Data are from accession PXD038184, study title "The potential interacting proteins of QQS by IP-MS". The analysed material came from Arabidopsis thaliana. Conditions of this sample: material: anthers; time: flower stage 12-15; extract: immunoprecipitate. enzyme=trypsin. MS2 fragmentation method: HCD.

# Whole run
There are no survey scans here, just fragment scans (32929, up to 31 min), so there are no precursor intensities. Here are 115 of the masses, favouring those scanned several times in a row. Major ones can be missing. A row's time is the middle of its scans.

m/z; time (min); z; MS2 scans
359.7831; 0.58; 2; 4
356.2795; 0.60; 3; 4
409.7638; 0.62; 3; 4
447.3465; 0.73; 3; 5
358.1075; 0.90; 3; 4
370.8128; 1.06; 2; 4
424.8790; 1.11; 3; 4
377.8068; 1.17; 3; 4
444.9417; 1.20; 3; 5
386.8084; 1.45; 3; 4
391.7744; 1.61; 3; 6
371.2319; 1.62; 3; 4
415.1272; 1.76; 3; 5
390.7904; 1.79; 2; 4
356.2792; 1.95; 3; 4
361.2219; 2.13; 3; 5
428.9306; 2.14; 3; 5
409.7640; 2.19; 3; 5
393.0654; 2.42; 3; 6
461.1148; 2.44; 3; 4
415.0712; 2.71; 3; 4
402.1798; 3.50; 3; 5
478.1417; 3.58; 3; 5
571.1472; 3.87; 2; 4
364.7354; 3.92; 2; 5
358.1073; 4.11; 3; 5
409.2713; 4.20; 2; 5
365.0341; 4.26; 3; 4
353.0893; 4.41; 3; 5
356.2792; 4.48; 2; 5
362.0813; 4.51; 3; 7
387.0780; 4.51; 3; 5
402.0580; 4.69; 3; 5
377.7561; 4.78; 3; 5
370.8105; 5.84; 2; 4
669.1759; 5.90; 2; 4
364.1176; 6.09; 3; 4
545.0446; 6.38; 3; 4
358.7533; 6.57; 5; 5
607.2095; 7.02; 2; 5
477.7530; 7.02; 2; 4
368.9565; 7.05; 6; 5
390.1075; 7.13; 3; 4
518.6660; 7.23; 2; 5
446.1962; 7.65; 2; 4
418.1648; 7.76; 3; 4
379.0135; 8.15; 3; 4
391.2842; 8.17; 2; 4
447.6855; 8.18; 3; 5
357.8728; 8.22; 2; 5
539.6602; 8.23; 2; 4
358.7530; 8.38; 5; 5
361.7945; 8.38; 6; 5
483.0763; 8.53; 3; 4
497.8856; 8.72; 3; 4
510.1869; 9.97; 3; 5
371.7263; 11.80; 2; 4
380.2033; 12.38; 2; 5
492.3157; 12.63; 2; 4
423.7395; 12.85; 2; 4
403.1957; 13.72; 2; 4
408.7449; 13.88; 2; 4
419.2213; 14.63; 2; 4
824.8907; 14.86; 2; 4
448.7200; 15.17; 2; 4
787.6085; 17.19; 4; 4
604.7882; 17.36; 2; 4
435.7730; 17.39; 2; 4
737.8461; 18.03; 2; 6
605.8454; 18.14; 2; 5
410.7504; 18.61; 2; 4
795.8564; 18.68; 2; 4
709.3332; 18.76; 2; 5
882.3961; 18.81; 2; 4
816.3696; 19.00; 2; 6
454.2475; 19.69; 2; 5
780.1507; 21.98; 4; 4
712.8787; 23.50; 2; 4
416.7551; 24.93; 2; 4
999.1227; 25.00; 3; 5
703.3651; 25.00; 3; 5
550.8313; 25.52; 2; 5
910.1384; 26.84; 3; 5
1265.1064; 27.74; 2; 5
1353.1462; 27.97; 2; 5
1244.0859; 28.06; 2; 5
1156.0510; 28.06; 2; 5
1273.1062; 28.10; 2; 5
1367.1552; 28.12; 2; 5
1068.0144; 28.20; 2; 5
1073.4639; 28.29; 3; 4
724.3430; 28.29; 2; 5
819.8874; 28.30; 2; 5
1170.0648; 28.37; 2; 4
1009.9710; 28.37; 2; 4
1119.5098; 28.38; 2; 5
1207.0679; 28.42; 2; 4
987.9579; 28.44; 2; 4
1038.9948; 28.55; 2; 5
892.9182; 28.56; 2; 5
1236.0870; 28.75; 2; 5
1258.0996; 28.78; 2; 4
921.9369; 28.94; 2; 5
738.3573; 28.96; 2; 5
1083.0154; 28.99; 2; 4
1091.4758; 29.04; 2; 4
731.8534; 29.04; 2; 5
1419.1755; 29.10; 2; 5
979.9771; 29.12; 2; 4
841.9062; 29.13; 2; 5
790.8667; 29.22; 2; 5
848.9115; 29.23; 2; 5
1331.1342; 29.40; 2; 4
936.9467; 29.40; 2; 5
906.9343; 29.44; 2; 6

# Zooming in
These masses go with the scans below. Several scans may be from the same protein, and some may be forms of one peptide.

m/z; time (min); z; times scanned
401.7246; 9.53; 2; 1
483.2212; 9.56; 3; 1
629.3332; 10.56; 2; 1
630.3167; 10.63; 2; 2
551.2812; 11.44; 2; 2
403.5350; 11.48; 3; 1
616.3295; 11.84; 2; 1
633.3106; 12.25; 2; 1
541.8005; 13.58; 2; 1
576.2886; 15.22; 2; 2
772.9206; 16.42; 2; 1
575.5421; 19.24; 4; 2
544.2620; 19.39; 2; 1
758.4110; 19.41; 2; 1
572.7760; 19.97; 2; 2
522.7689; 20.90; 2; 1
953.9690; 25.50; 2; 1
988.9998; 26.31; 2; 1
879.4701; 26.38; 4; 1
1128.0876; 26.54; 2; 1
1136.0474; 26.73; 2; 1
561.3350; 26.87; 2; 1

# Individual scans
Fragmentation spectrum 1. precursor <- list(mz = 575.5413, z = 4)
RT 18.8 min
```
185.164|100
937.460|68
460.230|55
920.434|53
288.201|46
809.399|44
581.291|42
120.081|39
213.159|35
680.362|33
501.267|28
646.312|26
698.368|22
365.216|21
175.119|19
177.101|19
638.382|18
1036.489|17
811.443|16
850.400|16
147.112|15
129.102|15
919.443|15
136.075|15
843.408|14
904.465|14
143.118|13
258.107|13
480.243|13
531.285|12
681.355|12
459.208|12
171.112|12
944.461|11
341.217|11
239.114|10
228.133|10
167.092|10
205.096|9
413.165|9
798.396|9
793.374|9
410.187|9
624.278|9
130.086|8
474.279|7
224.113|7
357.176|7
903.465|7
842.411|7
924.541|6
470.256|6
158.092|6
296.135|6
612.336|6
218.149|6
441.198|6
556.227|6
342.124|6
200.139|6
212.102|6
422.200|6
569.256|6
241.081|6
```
ID: (+57.02)-THAISHDAGYHQLISHWLR [0.25] or TH(+57.02)AISHDAGYHQLISHWLR [0.25] or THAISH(+57.02)DAGYHQLISHWLR [0.15]
The site of the modification is ambiguous.
Fragment annotation under the best match: imm. Y at 136.075, y1-NH3 at 158.092, y1 at 175.119, y2 at 288.201, b2 at 296.135, b7++ at 410.187, b12+++ at 459.208, y3 at 474.279, b11++ at 624.278, y5-H2O at 680.362, y5-NH3 at 681.355, y5 at 698.368, y13++ at 798.396, y6 at 811.443, y7 at 924.541

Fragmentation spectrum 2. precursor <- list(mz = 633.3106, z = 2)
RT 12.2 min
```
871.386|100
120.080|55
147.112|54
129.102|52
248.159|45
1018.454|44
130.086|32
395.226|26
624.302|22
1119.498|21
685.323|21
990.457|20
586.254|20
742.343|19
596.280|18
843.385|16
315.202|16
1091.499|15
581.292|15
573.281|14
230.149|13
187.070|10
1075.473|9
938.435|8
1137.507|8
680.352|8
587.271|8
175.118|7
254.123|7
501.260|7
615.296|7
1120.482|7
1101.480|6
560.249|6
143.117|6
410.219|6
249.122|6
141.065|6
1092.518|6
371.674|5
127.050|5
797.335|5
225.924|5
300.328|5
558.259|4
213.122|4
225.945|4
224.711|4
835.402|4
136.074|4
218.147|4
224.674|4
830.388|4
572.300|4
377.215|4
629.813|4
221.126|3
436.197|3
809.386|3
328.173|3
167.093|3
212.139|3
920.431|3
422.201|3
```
ID: (+57.02)-NREEVGEFTK [0.70]
Fragment annotation: imm. F at 120.080, y1-H2O at 129.102, y1-NH3 at 130.086, y1 at 147.112, internal GE at 187.070, internal FT-CO at 221.126, y2-H2O at 230.149, y2 at 248.159, internal FT at 249.122, b2 at 328.173, b6++ at 371.674, y3-H2O at 377.215, y3 at 395.226, b7++ at 436.197, a4 at 558.259, b9++ at 560.249, y5 at 581.292, b4 at 586.254, precursor-H2O++ at 624.302, y6 at 680.352, b5 at 685.323, b6 at 742.343, a7 at 843.385, b7 at 871.386, y8-H2O at 920.431, y8 at 938.435, a8 at 990.457, b8 at 1018.454, a9 at 1091.499, b9-H2O at 1101.480, b9 at 1119.498

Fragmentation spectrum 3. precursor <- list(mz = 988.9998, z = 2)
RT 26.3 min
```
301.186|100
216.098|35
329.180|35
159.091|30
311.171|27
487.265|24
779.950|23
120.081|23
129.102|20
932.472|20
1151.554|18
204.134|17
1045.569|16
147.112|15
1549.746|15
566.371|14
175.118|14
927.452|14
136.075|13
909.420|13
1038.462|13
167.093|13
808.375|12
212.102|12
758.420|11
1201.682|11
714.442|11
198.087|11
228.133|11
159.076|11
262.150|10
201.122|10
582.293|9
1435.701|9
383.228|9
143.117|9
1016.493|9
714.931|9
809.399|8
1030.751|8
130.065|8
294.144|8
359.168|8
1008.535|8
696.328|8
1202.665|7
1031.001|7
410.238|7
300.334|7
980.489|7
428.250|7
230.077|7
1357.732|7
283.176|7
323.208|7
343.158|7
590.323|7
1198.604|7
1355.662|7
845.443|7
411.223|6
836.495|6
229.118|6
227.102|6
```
ID: QSLVNGGGIIETC(+71.04)FWPGK [0.75]
Fragment annotation: imm. F at 120.081, y1-H2O at 129.102, y1 at 147.112, imm. W at 159.091, b2-H2O at 198.087, internal SL at 201.122, y2 at 204.134, b2 at 216.098, internal GGI at 228.133, y3-H2O at 283.176, y3 at 301.186, b3-H2O at 311.171, b3 at 329.180, b4-H2O at 410.238, b4-NH3 at 411.223, b4 at 428.250, y4 at 487.265, b8-NH3 at 696.328, y6 at 808.375, y7 at 909.420, precursor-NH3++ at 980.489, y8 at 1038.462, y9 at 1151.554, y13 at 1435.701, y14 at 1549.746

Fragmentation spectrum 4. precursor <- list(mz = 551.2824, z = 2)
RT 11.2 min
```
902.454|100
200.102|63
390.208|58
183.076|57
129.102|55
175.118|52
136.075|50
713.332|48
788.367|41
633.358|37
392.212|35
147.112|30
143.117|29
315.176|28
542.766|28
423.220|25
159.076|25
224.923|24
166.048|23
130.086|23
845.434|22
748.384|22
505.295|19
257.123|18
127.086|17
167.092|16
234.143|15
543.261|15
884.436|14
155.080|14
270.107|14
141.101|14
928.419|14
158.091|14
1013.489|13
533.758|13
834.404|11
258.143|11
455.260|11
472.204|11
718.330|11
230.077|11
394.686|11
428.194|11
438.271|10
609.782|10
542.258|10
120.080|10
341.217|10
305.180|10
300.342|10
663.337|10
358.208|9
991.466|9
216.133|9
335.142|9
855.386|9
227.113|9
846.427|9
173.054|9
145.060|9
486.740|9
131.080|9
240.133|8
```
ID: AQGPDGAISASK [0.99]
Fragment annotation: y1-H2O at 129.102, y1-NH3 at 130.086, y1 at 147.112, b2-NH3 at 183.076, b2 at 200.102, y2-H2O at 216.133, y2 at 234.143, b3 at 257.123, internal GPD at 270.107, y3 at 305.180, y4 at 392.212, y9++ at 423.220, y5 at 505.295, precursor-NH3++ at 542.766, y7 at 633.358, y8 at 748.384, y9 at 845.434, y10-H2O at 884.436, y10 at 902.454, y11-NH3 at 1013.489

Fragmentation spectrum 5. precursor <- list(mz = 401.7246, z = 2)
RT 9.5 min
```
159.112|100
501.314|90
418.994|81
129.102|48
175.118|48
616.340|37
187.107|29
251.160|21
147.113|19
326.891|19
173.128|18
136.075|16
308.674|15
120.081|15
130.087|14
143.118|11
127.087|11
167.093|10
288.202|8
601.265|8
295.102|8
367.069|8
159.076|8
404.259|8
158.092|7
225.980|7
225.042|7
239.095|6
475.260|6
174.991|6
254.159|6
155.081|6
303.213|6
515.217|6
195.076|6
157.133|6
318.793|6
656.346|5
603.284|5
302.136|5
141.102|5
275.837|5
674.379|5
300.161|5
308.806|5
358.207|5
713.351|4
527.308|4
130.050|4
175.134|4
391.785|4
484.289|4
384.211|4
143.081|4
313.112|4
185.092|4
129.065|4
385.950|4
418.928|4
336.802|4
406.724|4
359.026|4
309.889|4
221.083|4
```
ID: SVDPTKR [0.98]
Fragment annotation: y1-NH3 at 158.092, a2 at 159.112, y1 at 175.118, b2 at 187.107, y4++ at 251.160, y5-NH3++ at 300.161, b3 at 302.136, y2 at 303.213, y5++ at 308.674, y6++ at 358.207, y3 at 404.259, y4-NH3 at 484.289, y4 at 501.314, y5 at 616.340

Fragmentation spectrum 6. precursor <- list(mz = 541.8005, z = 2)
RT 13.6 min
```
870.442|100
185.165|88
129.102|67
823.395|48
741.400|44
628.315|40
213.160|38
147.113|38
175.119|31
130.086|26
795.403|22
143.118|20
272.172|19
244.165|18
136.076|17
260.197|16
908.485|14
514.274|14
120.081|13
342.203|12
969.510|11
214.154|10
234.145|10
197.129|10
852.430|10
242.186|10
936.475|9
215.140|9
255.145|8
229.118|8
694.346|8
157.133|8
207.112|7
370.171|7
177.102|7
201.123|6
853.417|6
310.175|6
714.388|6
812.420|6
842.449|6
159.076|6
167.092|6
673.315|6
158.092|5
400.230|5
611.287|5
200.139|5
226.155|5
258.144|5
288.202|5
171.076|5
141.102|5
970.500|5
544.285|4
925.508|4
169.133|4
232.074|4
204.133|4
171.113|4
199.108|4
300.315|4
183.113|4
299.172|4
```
ID: LVEINNQPR [0.99]
Fragment annotation: y1-NH3 at 158.092, y1 at 175.119, a2 at 185.165, internal VE-CO at 201.123, b2 at 213.160, internal VE at 229.118, y2-NH3 at 255.145, y2 at 272.172, b3 at 342.203, y3 at 400.230, y4 at 514.274, y5-NH3 at 611.287, y5 at 628.315, y6 at 741.400, y7-H2O at 852.430, y7-NH3 at 853.417, y7 at 870.442, b8 at 908.485, y8 at 969.510

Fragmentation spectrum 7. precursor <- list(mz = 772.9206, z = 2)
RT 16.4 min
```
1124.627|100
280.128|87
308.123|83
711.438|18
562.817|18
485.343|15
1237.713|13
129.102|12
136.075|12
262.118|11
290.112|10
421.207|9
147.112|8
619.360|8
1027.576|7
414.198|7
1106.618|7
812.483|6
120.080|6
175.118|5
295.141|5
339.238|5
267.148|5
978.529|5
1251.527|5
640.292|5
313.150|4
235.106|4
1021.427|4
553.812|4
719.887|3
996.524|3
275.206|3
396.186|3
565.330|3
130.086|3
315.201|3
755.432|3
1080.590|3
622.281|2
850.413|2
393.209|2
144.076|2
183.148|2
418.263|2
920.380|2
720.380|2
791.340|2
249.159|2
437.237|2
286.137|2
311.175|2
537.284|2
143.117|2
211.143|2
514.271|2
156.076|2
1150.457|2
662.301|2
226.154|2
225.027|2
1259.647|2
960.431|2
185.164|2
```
ID: (+57.02)-SYLPSQTPEPLKK [0.65]
Fragment annotation: y1-H2O at 129.102, y1-NH3 at 130.086, imm. Y at 136.075, y1 at 147.112, internal LP-CO at 183.148, internal LP at 211.143, y2 at 275.206, a2 at 280.128, b2-H2O at 290.112, internal PSQ-H2O at 295.141, b2 at 308.123, internal PSQ at 313.150, internal PLK at 339.238, a3 at 393.209, internal PSQT at 414.198, b3 at 421.207, internal PEPL at 437.237, y4 at 485.343, y10-H2O++ at 553.812, y10++ at 562.817, internal PEPLK at 565.330, y11++ at 619.360, internal PSQTPE at 640.292, y6 at 711.438, y7 at 812.483, y9 at 1027.576, y10-H2O at 1106.618, y10 at 1124.627, y11 at 1237.713

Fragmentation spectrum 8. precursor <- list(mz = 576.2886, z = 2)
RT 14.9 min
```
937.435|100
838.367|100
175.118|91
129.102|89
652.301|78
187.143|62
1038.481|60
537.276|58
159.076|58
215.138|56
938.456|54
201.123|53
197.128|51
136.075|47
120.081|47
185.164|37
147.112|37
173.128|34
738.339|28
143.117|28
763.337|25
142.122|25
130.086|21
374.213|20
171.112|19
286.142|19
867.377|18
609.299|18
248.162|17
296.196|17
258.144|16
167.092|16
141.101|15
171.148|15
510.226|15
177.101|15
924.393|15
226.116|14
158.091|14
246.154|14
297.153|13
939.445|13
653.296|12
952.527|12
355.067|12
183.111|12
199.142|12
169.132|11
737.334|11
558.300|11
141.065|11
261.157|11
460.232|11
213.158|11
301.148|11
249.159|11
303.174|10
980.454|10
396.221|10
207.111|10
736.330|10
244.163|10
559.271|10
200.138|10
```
ID: ITVE(+57.02)DYAQR [0.75]
Fragment annotation: imm. Y at 136.075, y1-NH3 at 158.091, internal TV-CO at 173.128, y1 at 175.118, internal TV-H2O at 183.111, a2 at 187.143, b2-H2O at 197.128, internal TV at 201.123, b2 at 215.138, b3-H2O at 296.196, y2 at 303.174, y3 at 374.213, y4 at 537.276, y5 at 652.301, y6 at 838.367, y7 at 937.435, y8 at 1038.481

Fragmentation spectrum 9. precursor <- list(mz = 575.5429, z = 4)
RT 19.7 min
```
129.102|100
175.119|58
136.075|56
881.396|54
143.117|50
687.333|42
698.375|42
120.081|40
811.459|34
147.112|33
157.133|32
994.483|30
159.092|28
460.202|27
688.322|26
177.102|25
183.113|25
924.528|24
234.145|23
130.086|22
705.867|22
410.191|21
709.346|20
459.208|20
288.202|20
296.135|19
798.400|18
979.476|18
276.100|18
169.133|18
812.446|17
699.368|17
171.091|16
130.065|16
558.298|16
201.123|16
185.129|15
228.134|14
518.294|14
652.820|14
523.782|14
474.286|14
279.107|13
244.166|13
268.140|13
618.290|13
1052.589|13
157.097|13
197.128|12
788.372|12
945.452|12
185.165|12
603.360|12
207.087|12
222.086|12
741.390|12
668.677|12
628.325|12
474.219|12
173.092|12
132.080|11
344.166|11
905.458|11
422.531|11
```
ID: TH(+57.02)AISHDAGYHQLISHWLR [0.60] or (+57.02)-THAISHDAGYHQLISHWLR [0.10]
The site of the modification is ambiguous.
Fragment annotation under the best match: imm. Y at 136.075, imm. W at 159.092, y1 at 175.119, a2 at 268.140, y2 at 288.202, b2 at 296.135, b7++ at 410.191, b12+++ at 459.208, b9++ at 474.219, y3 at 474.286, y8-NH3++ at 518.294, y17+++ at 668.677, b12++ at 688.322, y5 at 698.375, y13++ at 798.400, y6 at 811.459, y7 at 924.528, y8 at 1052.589

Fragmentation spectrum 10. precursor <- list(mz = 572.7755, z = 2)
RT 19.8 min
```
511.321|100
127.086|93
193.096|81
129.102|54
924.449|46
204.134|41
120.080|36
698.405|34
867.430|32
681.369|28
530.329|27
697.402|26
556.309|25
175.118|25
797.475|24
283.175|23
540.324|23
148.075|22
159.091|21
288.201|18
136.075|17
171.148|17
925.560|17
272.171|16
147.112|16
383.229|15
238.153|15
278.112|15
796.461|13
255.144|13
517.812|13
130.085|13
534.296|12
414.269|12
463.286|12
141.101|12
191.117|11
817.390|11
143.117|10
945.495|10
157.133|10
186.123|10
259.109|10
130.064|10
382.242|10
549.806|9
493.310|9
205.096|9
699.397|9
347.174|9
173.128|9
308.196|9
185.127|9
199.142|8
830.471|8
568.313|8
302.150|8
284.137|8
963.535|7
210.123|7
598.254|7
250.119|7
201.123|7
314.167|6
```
ID: (+57.02)-YGGEFYVPR [0.60] or YGGE(+57.02)FYVPR [0.05]
The site of the modification is ambiguous.
Fragment annotation under the best match: imm. F at 120.080, imm. Y at 136.075, y1 at 175.118, a1 at 193.096, a2 at 250.119, y2-NH3 at 255.144, y2 at 272.171, b2 at 278.112, y4 at 534.296, y5 at 681.369, y7 at 867.430, y8 at 924.449

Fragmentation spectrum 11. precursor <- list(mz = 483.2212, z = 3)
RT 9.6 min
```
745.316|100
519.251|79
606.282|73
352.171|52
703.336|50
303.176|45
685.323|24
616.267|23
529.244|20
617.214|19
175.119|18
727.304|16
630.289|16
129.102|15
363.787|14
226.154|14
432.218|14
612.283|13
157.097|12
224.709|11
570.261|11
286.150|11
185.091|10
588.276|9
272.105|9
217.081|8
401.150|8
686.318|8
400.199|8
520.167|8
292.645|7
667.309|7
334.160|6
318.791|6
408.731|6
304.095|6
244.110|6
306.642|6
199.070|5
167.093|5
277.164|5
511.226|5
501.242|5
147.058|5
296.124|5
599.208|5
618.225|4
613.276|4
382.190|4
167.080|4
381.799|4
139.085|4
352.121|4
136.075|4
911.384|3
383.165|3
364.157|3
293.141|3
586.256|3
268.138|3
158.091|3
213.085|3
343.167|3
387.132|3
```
ID: KPC(+71.04)ETDPSSEQR [0.90]
Fragment annotation: internal PS-CO at 157.097, y1-NH3 at 158.091, internal PS-H2O at 167.080, y1 at 175.119, internal PS at 185.091, internal TD-H2O at 199.070, internal DP at 213.085, internal TD at 217.081, b2 at 226.154, internal PC(+71.04)-CO at 244.110, internal PC(+71.04) at 272.105, y2-NH3 at 286.150, y2 at 303.176, internal C(+71.04)E at 304.095, b5-H2O++ at 306.642, y6-H2O++ at 343.167, y6++ at 352.171, b6-H2O++ at 364.157, b3-H2O at 382.190, b3 at 400.199, internal PC(+71.04)E at 401.150, y3 at 432.218, y4-H2O at 501.242, b4-H2O at 511.226, y4 at 519.251, internal C(+71.04)ETD at 520.167, b4 at 529.244, y5-H2O at 588.276, y5 at 606.282, b5-H2O at 612.283, b5 at 630.289, y6-H2O at 685.323, y6 at 703.336, b6-H2O at 727.304, b6 at 745.316, b8-H2O at 911.384

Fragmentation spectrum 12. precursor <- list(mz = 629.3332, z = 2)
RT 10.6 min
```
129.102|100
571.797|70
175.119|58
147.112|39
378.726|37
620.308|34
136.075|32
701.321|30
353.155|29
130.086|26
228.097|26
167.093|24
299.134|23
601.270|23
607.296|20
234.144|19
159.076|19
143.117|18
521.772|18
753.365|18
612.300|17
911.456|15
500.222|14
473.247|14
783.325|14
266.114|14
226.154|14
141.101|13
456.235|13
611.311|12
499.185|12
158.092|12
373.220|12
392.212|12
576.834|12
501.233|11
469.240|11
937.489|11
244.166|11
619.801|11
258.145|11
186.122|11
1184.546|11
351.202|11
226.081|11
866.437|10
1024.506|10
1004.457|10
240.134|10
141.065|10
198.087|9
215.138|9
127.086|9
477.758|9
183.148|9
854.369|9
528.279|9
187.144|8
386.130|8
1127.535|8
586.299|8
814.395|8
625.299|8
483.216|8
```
Compared with scan 4, the neutral mass is about 156.10 Da heavier. The peaks in common include that scan's y1, y2 and y4.
ID: RAQGPDGAISASK [0.90]
Fragment annotation: y1-H2O at 129.102, y1-NH3 at 130.086, y1 at 147.112, y2 at 234.144, y4 at 392.212, b6-H2O at 607.296, b6 at 625.299, b8 at 753.365, b9 at 866.437, b11 at 1024.506

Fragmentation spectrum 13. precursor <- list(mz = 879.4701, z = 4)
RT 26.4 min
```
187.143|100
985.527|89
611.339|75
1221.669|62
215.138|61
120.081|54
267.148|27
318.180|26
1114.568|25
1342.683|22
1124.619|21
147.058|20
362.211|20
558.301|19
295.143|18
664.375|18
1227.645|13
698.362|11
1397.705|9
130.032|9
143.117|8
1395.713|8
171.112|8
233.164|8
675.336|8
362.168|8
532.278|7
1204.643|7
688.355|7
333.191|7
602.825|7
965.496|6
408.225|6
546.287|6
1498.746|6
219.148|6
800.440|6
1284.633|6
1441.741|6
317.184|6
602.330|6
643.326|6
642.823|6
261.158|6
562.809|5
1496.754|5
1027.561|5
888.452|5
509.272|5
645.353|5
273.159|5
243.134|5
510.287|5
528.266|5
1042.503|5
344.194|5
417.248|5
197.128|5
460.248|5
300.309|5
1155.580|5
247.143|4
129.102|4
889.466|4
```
ID: TLFFLSDDSTLRPVAIELTC(+71.04)PPNINKPQWK [0.40]
Fragment annotation: imm. F at 120.081, y1-H2O at 129.102, internal VA-CO at 143.117, internal VA at 171.112, a2 at 187.143, b2-H2O at 197.128, b2 at 215.138, internal LF-CO at 233.164, internal IE at 243.134, internal LF at 261.158, internal FF-CO at 267.148, internal FF at 295.143, y2 at 333.191, b3-H2O at 344.194, internal LFF at 408.225, b4 at 509.272, internal PVAIE at 510.287, y4 at 558.301, y9++ at 562.809, y10-NH3++ at 602.825, y10++ at 611.339, internal PPNINK at 664.375, y11++ at 698.362, y6 at 800.440, y8 at 1027.561, y9 at 1124.619, y10-NH3 at 1204.643, y10 at 1221.669, y11 at 1395.713, y12 at 1496.754

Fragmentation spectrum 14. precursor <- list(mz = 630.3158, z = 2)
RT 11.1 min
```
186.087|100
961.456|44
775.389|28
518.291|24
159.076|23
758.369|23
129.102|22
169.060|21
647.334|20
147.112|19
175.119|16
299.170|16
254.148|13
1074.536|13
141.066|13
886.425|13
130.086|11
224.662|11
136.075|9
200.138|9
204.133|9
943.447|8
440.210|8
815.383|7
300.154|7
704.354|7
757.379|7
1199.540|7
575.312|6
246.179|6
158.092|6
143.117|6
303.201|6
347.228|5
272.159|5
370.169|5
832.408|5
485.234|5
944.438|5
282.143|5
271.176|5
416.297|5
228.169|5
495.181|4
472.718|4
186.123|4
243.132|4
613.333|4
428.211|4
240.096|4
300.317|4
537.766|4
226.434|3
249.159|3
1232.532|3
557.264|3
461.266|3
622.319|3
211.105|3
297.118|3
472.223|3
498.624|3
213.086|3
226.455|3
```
ID: ANIE(+57.02)QEGNTVK [0.75]
Fragment annotation: y1-H2O at 129.102, y1-NH3 at 130.086, y1 at 147.112, a2 at 158.092, b2-NH3 at 169.060, b2 at 186.087, y2-H2O at 228.169, y2 at 246.179, a3 at 271.176, internal IE(+57.02)-CO at 272.159, b3-NH3 at 282.143, b3 at 299.170, internal IE(+57.02) at 300.154, y3 at 347.228, internal IE(+57.02)Q at 428.211, y4 at 461.266, y8-H2O++ at 472.223, y8-NH3++ at 472.718, b4 at 485.234, y5 at 518.291, y9++ at 537.766, y6 at 647.334, y7-H2O at 757.379, y7-NH3 at 758.369, y7 at 775.389, y8-H2O at 943.447, y8-NH3 at 944.438, y8 at 961.456, y9 at 1074.536

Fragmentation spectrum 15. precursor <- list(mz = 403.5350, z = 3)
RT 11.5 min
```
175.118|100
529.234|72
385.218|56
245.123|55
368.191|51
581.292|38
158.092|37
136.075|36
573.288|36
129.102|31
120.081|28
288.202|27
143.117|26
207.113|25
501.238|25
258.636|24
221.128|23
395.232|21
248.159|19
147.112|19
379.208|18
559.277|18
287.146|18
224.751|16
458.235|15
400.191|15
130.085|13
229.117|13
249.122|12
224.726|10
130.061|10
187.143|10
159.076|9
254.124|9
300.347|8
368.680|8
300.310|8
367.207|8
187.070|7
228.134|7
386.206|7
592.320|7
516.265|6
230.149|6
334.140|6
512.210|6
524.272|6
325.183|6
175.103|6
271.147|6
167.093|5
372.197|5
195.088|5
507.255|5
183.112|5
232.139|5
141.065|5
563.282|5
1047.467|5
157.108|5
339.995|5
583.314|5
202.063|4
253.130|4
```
ID: NREEVGEFTK [0.99]
Fragment annotation: imm. F at 120.081, y1-H2O at 129.102, y1-NH3 at 130.085, y1 at 147.112, y2-H2O at 230.149, y2 at 248.159, b2-NH3 at 254.124, b2 at 271.147, internal GEF at 334.140, a3 at 372.197, y3 at 395.232, b3 at 400.191, a4 at 501.238, b4-NH3 at 512.210, y4 at 524.272, b4 at 529.234, y5-H2O at 563.282, y5 at 581.292

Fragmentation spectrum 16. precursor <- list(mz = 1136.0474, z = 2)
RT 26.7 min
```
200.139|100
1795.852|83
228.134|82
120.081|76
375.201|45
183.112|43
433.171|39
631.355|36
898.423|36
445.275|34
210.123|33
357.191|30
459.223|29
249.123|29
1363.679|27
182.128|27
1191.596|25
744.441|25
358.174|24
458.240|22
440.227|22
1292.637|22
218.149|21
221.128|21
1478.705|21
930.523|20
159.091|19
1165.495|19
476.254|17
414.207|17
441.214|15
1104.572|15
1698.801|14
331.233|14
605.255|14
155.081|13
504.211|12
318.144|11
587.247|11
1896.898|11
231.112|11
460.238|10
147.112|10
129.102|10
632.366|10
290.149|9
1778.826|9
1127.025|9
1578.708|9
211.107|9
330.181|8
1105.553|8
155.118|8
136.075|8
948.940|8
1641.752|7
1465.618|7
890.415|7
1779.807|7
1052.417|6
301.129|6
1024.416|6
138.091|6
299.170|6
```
ID: QVFTPGYDATSC(+71.04)WLWNLAK [0.90]
Fragment annotation: imm. F at 120.081, y1-H2O at 129.102, imm. Y at 136.075, y1 at 147.112, internal PG at 155.081, imm. W at 159.091, a2 at 200.139, b2-H2O at 210.123, b2-NH3 at 211.107, y2 at 218.149, internal FT-CO at 221.128, b2 at 228.134, internal FT-H2O at 231.112, internal FT at 249.123, internal NLA at 299.170, internal WN at 301.129, internal PGY at 318.144, y3 at 331.233, b3-H2O at 357.191, b3-NH3 at 358.174, b3 at 375.201, internal PGYD at 433.171, y4 at 445.275, b4-H2O at 458.240, b4-NH3 at 459.223, b4 at 476.254, internal PGYDA at 504.211, internal PGYDAT at 605.255, y5 at 631.355, y6 at 744.441, b8-H2O at 890.415, y15++ at 898.423, y7 at 930.523, y16++ at 948.940, y8 at 1104.572, precursor-H2O++ at 1127.025, y9 at 1191.596, y10 at 1292.637, y11 at 1363.679, y12 at 1478.705, y13 at 1641.752, y14 at 1698.801, y15-NH3 at 1778.826, y15 at 1795.852, y16 at 1896.898

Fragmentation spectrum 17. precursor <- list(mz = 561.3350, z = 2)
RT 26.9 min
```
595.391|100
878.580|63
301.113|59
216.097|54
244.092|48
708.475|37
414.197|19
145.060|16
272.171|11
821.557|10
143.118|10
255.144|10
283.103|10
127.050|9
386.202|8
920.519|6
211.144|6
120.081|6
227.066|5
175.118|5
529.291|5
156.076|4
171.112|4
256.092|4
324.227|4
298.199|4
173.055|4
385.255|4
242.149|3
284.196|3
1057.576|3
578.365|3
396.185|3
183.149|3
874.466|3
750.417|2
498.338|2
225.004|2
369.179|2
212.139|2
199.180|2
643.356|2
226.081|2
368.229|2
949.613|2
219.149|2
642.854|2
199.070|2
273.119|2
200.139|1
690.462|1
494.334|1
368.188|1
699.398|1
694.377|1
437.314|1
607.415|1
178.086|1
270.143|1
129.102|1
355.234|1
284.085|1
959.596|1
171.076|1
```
ID: D(+57.02)AGLLPLLPR [0.65] or (+57.02)-DAGLLPLLPR [0.25]
The site of the modification is ambiguous.
Fragment annotation under the best match: internal GL-CO at 143.118, a1 at 145.060, internal GL at 171.112, y1 at 175.118, internal LP-CO at 183.149, internal LP at 211.144, a2 at 216.097, b2-H2O at 226.081, internal AGL at 242.149, b2 at 244.092, y2-NH3 at 255.144, y2 at 272.171, a3 at 273.119, b3-H2O at 283.103, internal GLL at 284.196, y5++ at 298.199, b3 at 301.113, internal LLP at 324.227, internal AGLL at 355.234, y3-NH3 at 368.229, y3 at 385.255, a4 at 386.202, b4-H2O at 396.185, b4 at 414.197, internal LLPL at 437.314, y4 at 498.338, y5-NH3 at 578.365, y5 at 595.391, y6 at 708.475, y7 at 821.557, y8 at 878.580, y9 at 949.613

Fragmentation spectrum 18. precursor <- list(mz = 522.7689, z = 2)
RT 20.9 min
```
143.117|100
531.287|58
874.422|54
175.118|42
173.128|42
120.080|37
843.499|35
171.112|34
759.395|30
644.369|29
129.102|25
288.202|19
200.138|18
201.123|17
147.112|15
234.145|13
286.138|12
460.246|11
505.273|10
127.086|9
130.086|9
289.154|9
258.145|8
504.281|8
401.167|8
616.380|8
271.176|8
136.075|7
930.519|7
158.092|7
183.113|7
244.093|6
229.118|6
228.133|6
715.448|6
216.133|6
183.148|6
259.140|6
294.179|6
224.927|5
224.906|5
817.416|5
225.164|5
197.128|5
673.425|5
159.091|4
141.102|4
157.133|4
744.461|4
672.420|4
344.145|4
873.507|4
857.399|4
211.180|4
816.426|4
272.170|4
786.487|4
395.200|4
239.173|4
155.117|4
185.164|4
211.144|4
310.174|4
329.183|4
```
ID: GLDDIAD(+57.02)IR [0.90]
Fragment annotation: a2 at 143.117, y1-NH3 at 158.092, b2 at 171.112, y1 at 175.118, internal LD-CO at 201.123, internal LD at 229.118, internal AD(+57.02) at 244.093, a3 at 258.145, y2-NH3 at 271.176, b3 at 286.138, y2 at 288.202, internal LDD at 344.145, b4 at 401.167, y3 at 460.246, y4 at 531.287, y5 at 644.369, y6 at 759.395, y7-NH3 at 857.399, y7 at 874.422

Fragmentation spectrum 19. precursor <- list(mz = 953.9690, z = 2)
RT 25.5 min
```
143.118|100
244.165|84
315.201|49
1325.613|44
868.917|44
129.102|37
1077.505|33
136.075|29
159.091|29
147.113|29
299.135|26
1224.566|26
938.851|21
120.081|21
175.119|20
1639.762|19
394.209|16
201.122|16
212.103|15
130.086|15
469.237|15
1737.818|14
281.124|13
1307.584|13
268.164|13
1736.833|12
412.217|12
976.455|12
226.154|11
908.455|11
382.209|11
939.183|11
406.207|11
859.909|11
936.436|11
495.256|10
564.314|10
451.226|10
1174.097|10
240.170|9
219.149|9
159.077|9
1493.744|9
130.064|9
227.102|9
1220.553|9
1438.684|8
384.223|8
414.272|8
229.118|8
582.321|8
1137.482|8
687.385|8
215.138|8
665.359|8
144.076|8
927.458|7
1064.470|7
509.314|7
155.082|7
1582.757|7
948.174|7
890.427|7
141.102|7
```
ID: (+57.02)-LPGGSITFTC(+57.02)ESWVAPK [0.40] or (+57.02)-LPGGSLTFTC(+57.02)ESWVAPK [0.40]
The I/L forms fit the peaks equally well.
Fragment annotation under the best match: imm. F at 120.081, y1-H2O at 129.102, y1-NH3 at 130.086, a1 at 143.118, y1 at 147.113, internal PG at 155.082, imm. W at 159.091, internal SI at 201.122, internal PGG at 212.103, internal IT at 215.138, y2-H2O at 226.154, a2 at 240.170, y2 at 244.165, b2 at 268.164, internal PGGS at 299.135, y3 at 315.201, b4 at 382.209, internal PGGSI at 412.217, y4 at 414.272, b5-H2O at 451.226, b5 at 469.237, b6-H2O at 564.314, b6 at 582.321, b7-H2O at 665.359, y6 at 687.385, y16-H2O++ at 859.909, y16++ at 868.917, y8 at 976.455, y9 at 1077.505, b11 at 1220.553, y10 at 1224.566, b12 at 1307.584, y11 at 1325.613, y12 at 1438.684, y14 at 1582.757, y15 at 1639.762, y16 at 1736.833

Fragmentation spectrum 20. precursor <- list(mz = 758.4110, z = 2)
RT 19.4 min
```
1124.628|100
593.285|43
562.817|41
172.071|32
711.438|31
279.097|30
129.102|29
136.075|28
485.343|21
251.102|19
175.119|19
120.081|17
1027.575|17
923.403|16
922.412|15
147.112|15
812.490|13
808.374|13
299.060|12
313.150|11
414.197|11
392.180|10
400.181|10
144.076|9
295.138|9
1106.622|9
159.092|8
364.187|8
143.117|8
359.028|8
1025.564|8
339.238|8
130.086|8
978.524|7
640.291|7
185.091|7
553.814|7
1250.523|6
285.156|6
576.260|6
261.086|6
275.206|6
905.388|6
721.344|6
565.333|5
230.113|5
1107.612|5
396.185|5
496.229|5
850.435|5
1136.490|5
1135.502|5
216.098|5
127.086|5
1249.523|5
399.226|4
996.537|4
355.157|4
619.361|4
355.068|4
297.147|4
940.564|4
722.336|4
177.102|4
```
ID: (+27.99)-SYLPSQTPEPLKK [0.80] or S(+27.99)YLPSQTPEPLKK [0.05]
The site of the modification is ambiguous.
Fragment annotation under the best match: y1-H2O at 129.102, y1-NH3 at 130.086, imm. Y at 136.075, y1 at 147.112, internal PS at 185.091, internal SQ at 216.098, internal QT at 230.113, a2 at 251.102, b2-H2O at 261.086, y2 at 275.206, b2 at 279.097, internal PSQ-H2O at 295.138, internal PSQ at 313.150, internal PLK at 339.238, a3 at 364.187, b3 at 392.180, internal PSQT at 414.197, y4 at 485.343, y10-H2O++ at 553.814, y10++ at 562.817, internal PEPLK at 565.333, b5 at 576.260, y11++ at 619.361, internal PSQTPE at 640.291, y6 at 711.438, y7 at 812.490, y9 at 1027.575, y10-H2O at 1106.622, y10 at 1124.628

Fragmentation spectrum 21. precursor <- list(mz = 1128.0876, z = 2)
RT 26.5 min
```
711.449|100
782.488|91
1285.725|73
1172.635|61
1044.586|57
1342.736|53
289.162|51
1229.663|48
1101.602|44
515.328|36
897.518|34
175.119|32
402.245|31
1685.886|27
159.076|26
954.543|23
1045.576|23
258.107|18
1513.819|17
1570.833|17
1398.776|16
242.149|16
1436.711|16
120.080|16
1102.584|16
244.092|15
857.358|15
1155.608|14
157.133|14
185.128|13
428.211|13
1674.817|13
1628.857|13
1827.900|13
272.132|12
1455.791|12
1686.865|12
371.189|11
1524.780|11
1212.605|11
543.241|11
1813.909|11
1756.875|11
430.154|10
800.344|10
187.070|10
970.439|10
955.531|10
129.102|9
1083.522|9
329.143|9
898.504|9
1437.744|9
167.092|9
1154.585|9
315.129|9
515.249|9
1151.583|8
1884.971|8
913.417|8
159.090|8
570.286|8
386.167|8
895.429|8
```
ID: ALGEAQD(+57.02)DILQFDAPVLINR [0.45] or ALGEAQDD(+57.02)ILQFDAPVLINR [0.30]
The site of the modification is ambiguous.
Fragment annotation under the best match: imm. F at 120.080, a2 at 157.133, internal GE-CO at 159.076, y1 at 175.119, b2 at 185.128, internal GE at 187.070, b3 at 242.149, internal GEA at 258.107, y2-NH3 at 272.132, y2 at 289.162, internal EAQ at 329.143, b4 at 371.189, internal GEAQ at 386.167, y3 at 402.245, y4 at 515.328, b6 at 570.286, y6 at 711.449, y7 at 782.488, b8 at 857.358, y8 at 897.518, b9 at 970.439, y9 at 1044.586, b10 at 1083.522, y10-NH3 at 1155.608, y10 at 1172.635, y11 at 1285.725, y13 at 1513.819, y14 at 1685.886, y15 at 1813.909, y16 at 1884.971

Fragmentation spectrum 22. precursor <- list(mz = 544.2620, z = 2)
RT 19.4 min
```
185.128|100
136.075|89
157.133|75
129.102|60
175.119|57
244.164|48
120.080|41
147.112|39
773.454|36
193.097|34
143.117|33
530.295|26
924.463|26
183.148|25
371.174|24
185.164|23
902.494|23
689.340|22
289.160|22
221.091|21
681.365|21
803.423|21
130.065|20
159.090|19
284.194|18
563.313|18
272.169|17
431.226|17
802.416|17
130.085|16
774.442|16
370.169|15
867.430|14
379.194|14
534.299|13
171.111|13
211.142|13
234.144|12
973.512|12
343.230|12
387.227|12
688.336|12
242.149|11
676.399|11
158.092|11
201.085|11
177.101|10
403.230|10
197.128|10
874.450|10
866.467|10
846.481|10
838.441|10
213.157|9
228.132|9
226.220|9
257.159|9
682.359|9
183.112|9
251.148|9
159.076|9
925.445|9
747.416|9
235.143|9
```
ID: YGGEFYVPR [0.99]
Fragment annotation: imm. F at 120.080, imm. Y at 136.075, y1-NH3 at 158.092, y1 at 175.119, a2 at 193.097, b2 at 221.091, y2 at 272.169, y4 at 534.299, y5 at 681.365, y7 at 867.430, y8 at 924.463

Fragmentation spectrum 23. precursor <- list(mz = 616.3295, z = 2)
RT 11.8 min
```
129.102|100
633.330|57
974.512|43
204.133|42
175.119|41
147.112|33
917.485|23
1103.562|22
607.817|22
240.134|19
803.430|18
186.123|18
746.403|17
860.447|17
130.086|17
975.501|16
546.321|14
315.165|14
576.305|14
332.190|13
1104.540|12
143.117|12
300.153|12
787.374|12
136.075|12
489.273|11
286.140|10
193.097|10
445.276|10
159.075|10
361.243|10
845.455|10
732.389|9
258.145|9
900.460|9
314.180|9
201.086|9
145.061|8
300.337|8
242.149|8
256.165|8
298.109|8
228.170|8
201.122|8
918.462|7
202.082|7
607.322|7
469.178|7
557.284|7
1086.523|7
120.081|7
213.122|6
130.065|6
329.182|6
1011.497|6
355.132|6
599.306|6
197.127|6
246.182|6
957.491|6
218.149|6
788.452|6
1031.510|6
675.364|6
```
ID: KEE(+57.02)LETLQGK [0.65] or KEELE(+57.02)TLQGK [0.05]
The site of the modification is ambiguous.
Fragment annotation under the best match: y1-H2O at 129.102, y1-NH3 at 130.086, y1 at 147.112, y2-H2O at 186.123, y2 at 204.133, b2-H2O at 240.134, b2 at 258.145, y3-H2O at 314.180, y3-NH3 at 315.165, y6-H2O++ at 329.182, y3 at 332.190, y4 at 445.276, y5 at 546.321, b4 at 557.284, precursor-H2O++ at 607.322, precursor-NH3++ at 607.817, y6 at 675.364, b6 at 787.374, y7 at 788.452, b7 at 900.460, y8-NH3 at 957.491, y8 at 974.512, b8-NH3 at 1011.497, y9-NH3 at 1086.523, y9 at 1103.562

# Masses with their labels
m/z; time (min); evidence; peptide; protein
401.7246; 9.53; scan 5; SVDPTKR; LOX2
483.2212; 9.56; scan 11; KPC(+71.04)ETDPSSEQR; LOX2
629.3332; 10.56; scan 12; RAQGPDGAISASK; NAPRT1 (or a close relative)
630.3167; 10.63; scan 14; ANIE(+57.02)QEGNTVK (uncertain); LOX2, if the peptide is right
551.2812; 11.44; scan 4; AQGPDGAISASK; NAPRT1 (or a close relative)
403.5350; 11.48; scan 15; NREEVGEFTK; LOX2
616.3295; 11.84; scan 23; KEE(+57.02)LETLQGK (uncertain); LOX2, if the peptide is right
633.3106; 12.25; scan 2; (+57.02)-NREEVGEFTK (uncertain); LOX2, if the peptide is right
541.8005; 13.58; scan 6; LVEINNQPR; NAPRT1 (or a close relative)
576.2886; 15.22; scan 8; ITVE(+57.02)DYAQR (uncertain); LOX2, if the peptide is right
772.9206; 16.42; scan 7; (+57.02)-SYLPSQTPEPLKK (uncertain); LOX2, if the peptide is right
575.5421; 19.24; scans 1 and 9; TH(+57.02)AISHDAGYHQLISHWLR (uncertain); LOX2, if the peptide is right
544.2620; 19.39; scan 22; YGGEFYVPR; LOX2
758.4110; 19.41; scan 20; (+27.99)-SYLPSQTPEPLKK (site uncertain); LOX2
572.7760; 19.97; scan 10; (+57.02)-YGGEFYVPR (uncertain); LOX2, if the peptide is right
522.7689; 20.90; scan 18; GLDDIAD(+57.02)IR; LOX2
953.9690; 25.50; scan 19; (+57.02)-LPGGSITFTC(+57.02)ESWVAPK (only a guess); LOX2, if the peptide is right
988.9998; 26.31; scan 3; QSLVNGGGIIETC(+71.04)FWPGK (uncertain); LOX2, if the peptide is right
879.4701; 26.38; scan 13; TLFFLSDDSTLRPVAIELTC(+71.04)PPNINKPQWK (only a guess); LOX2, if the peptide is right
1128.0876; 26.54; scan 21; ALGEAQD(+57.02)DILQFDAPVLINR (only a guess); LOX2, if the peptide is right
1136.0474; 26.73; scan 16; QVFTPGYDATSC(+71.04)WLWNLAK; LOX2
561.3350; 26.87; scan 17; D(+57.02)AGLLPLLPR (site uncertain); LOX2

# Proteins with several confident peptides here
- Scans 4, 6 and 12: 3 peptides of Nicotinate phosphoribosyltransferase 1 (NAPRT1, Q8RWM2). These scans cover residues 183-195 and 410-418 of its 559 residues. Each could also come from a close relative.
- Scans 5, 11, 15, 16, 17, 18, 20 and 22: 8 peptides of Lipoxygenase 2, chloroplastic (LOX2, P38418). These scans cover residues 94-102, 189-195, 202-214, 227-236, 279-299, 357-366 and 520-538 of its 896 residues. Scans 1, 2, 3, 7, 8, 9, 10, 13, 14, 19, 21 and 23 may belong here too.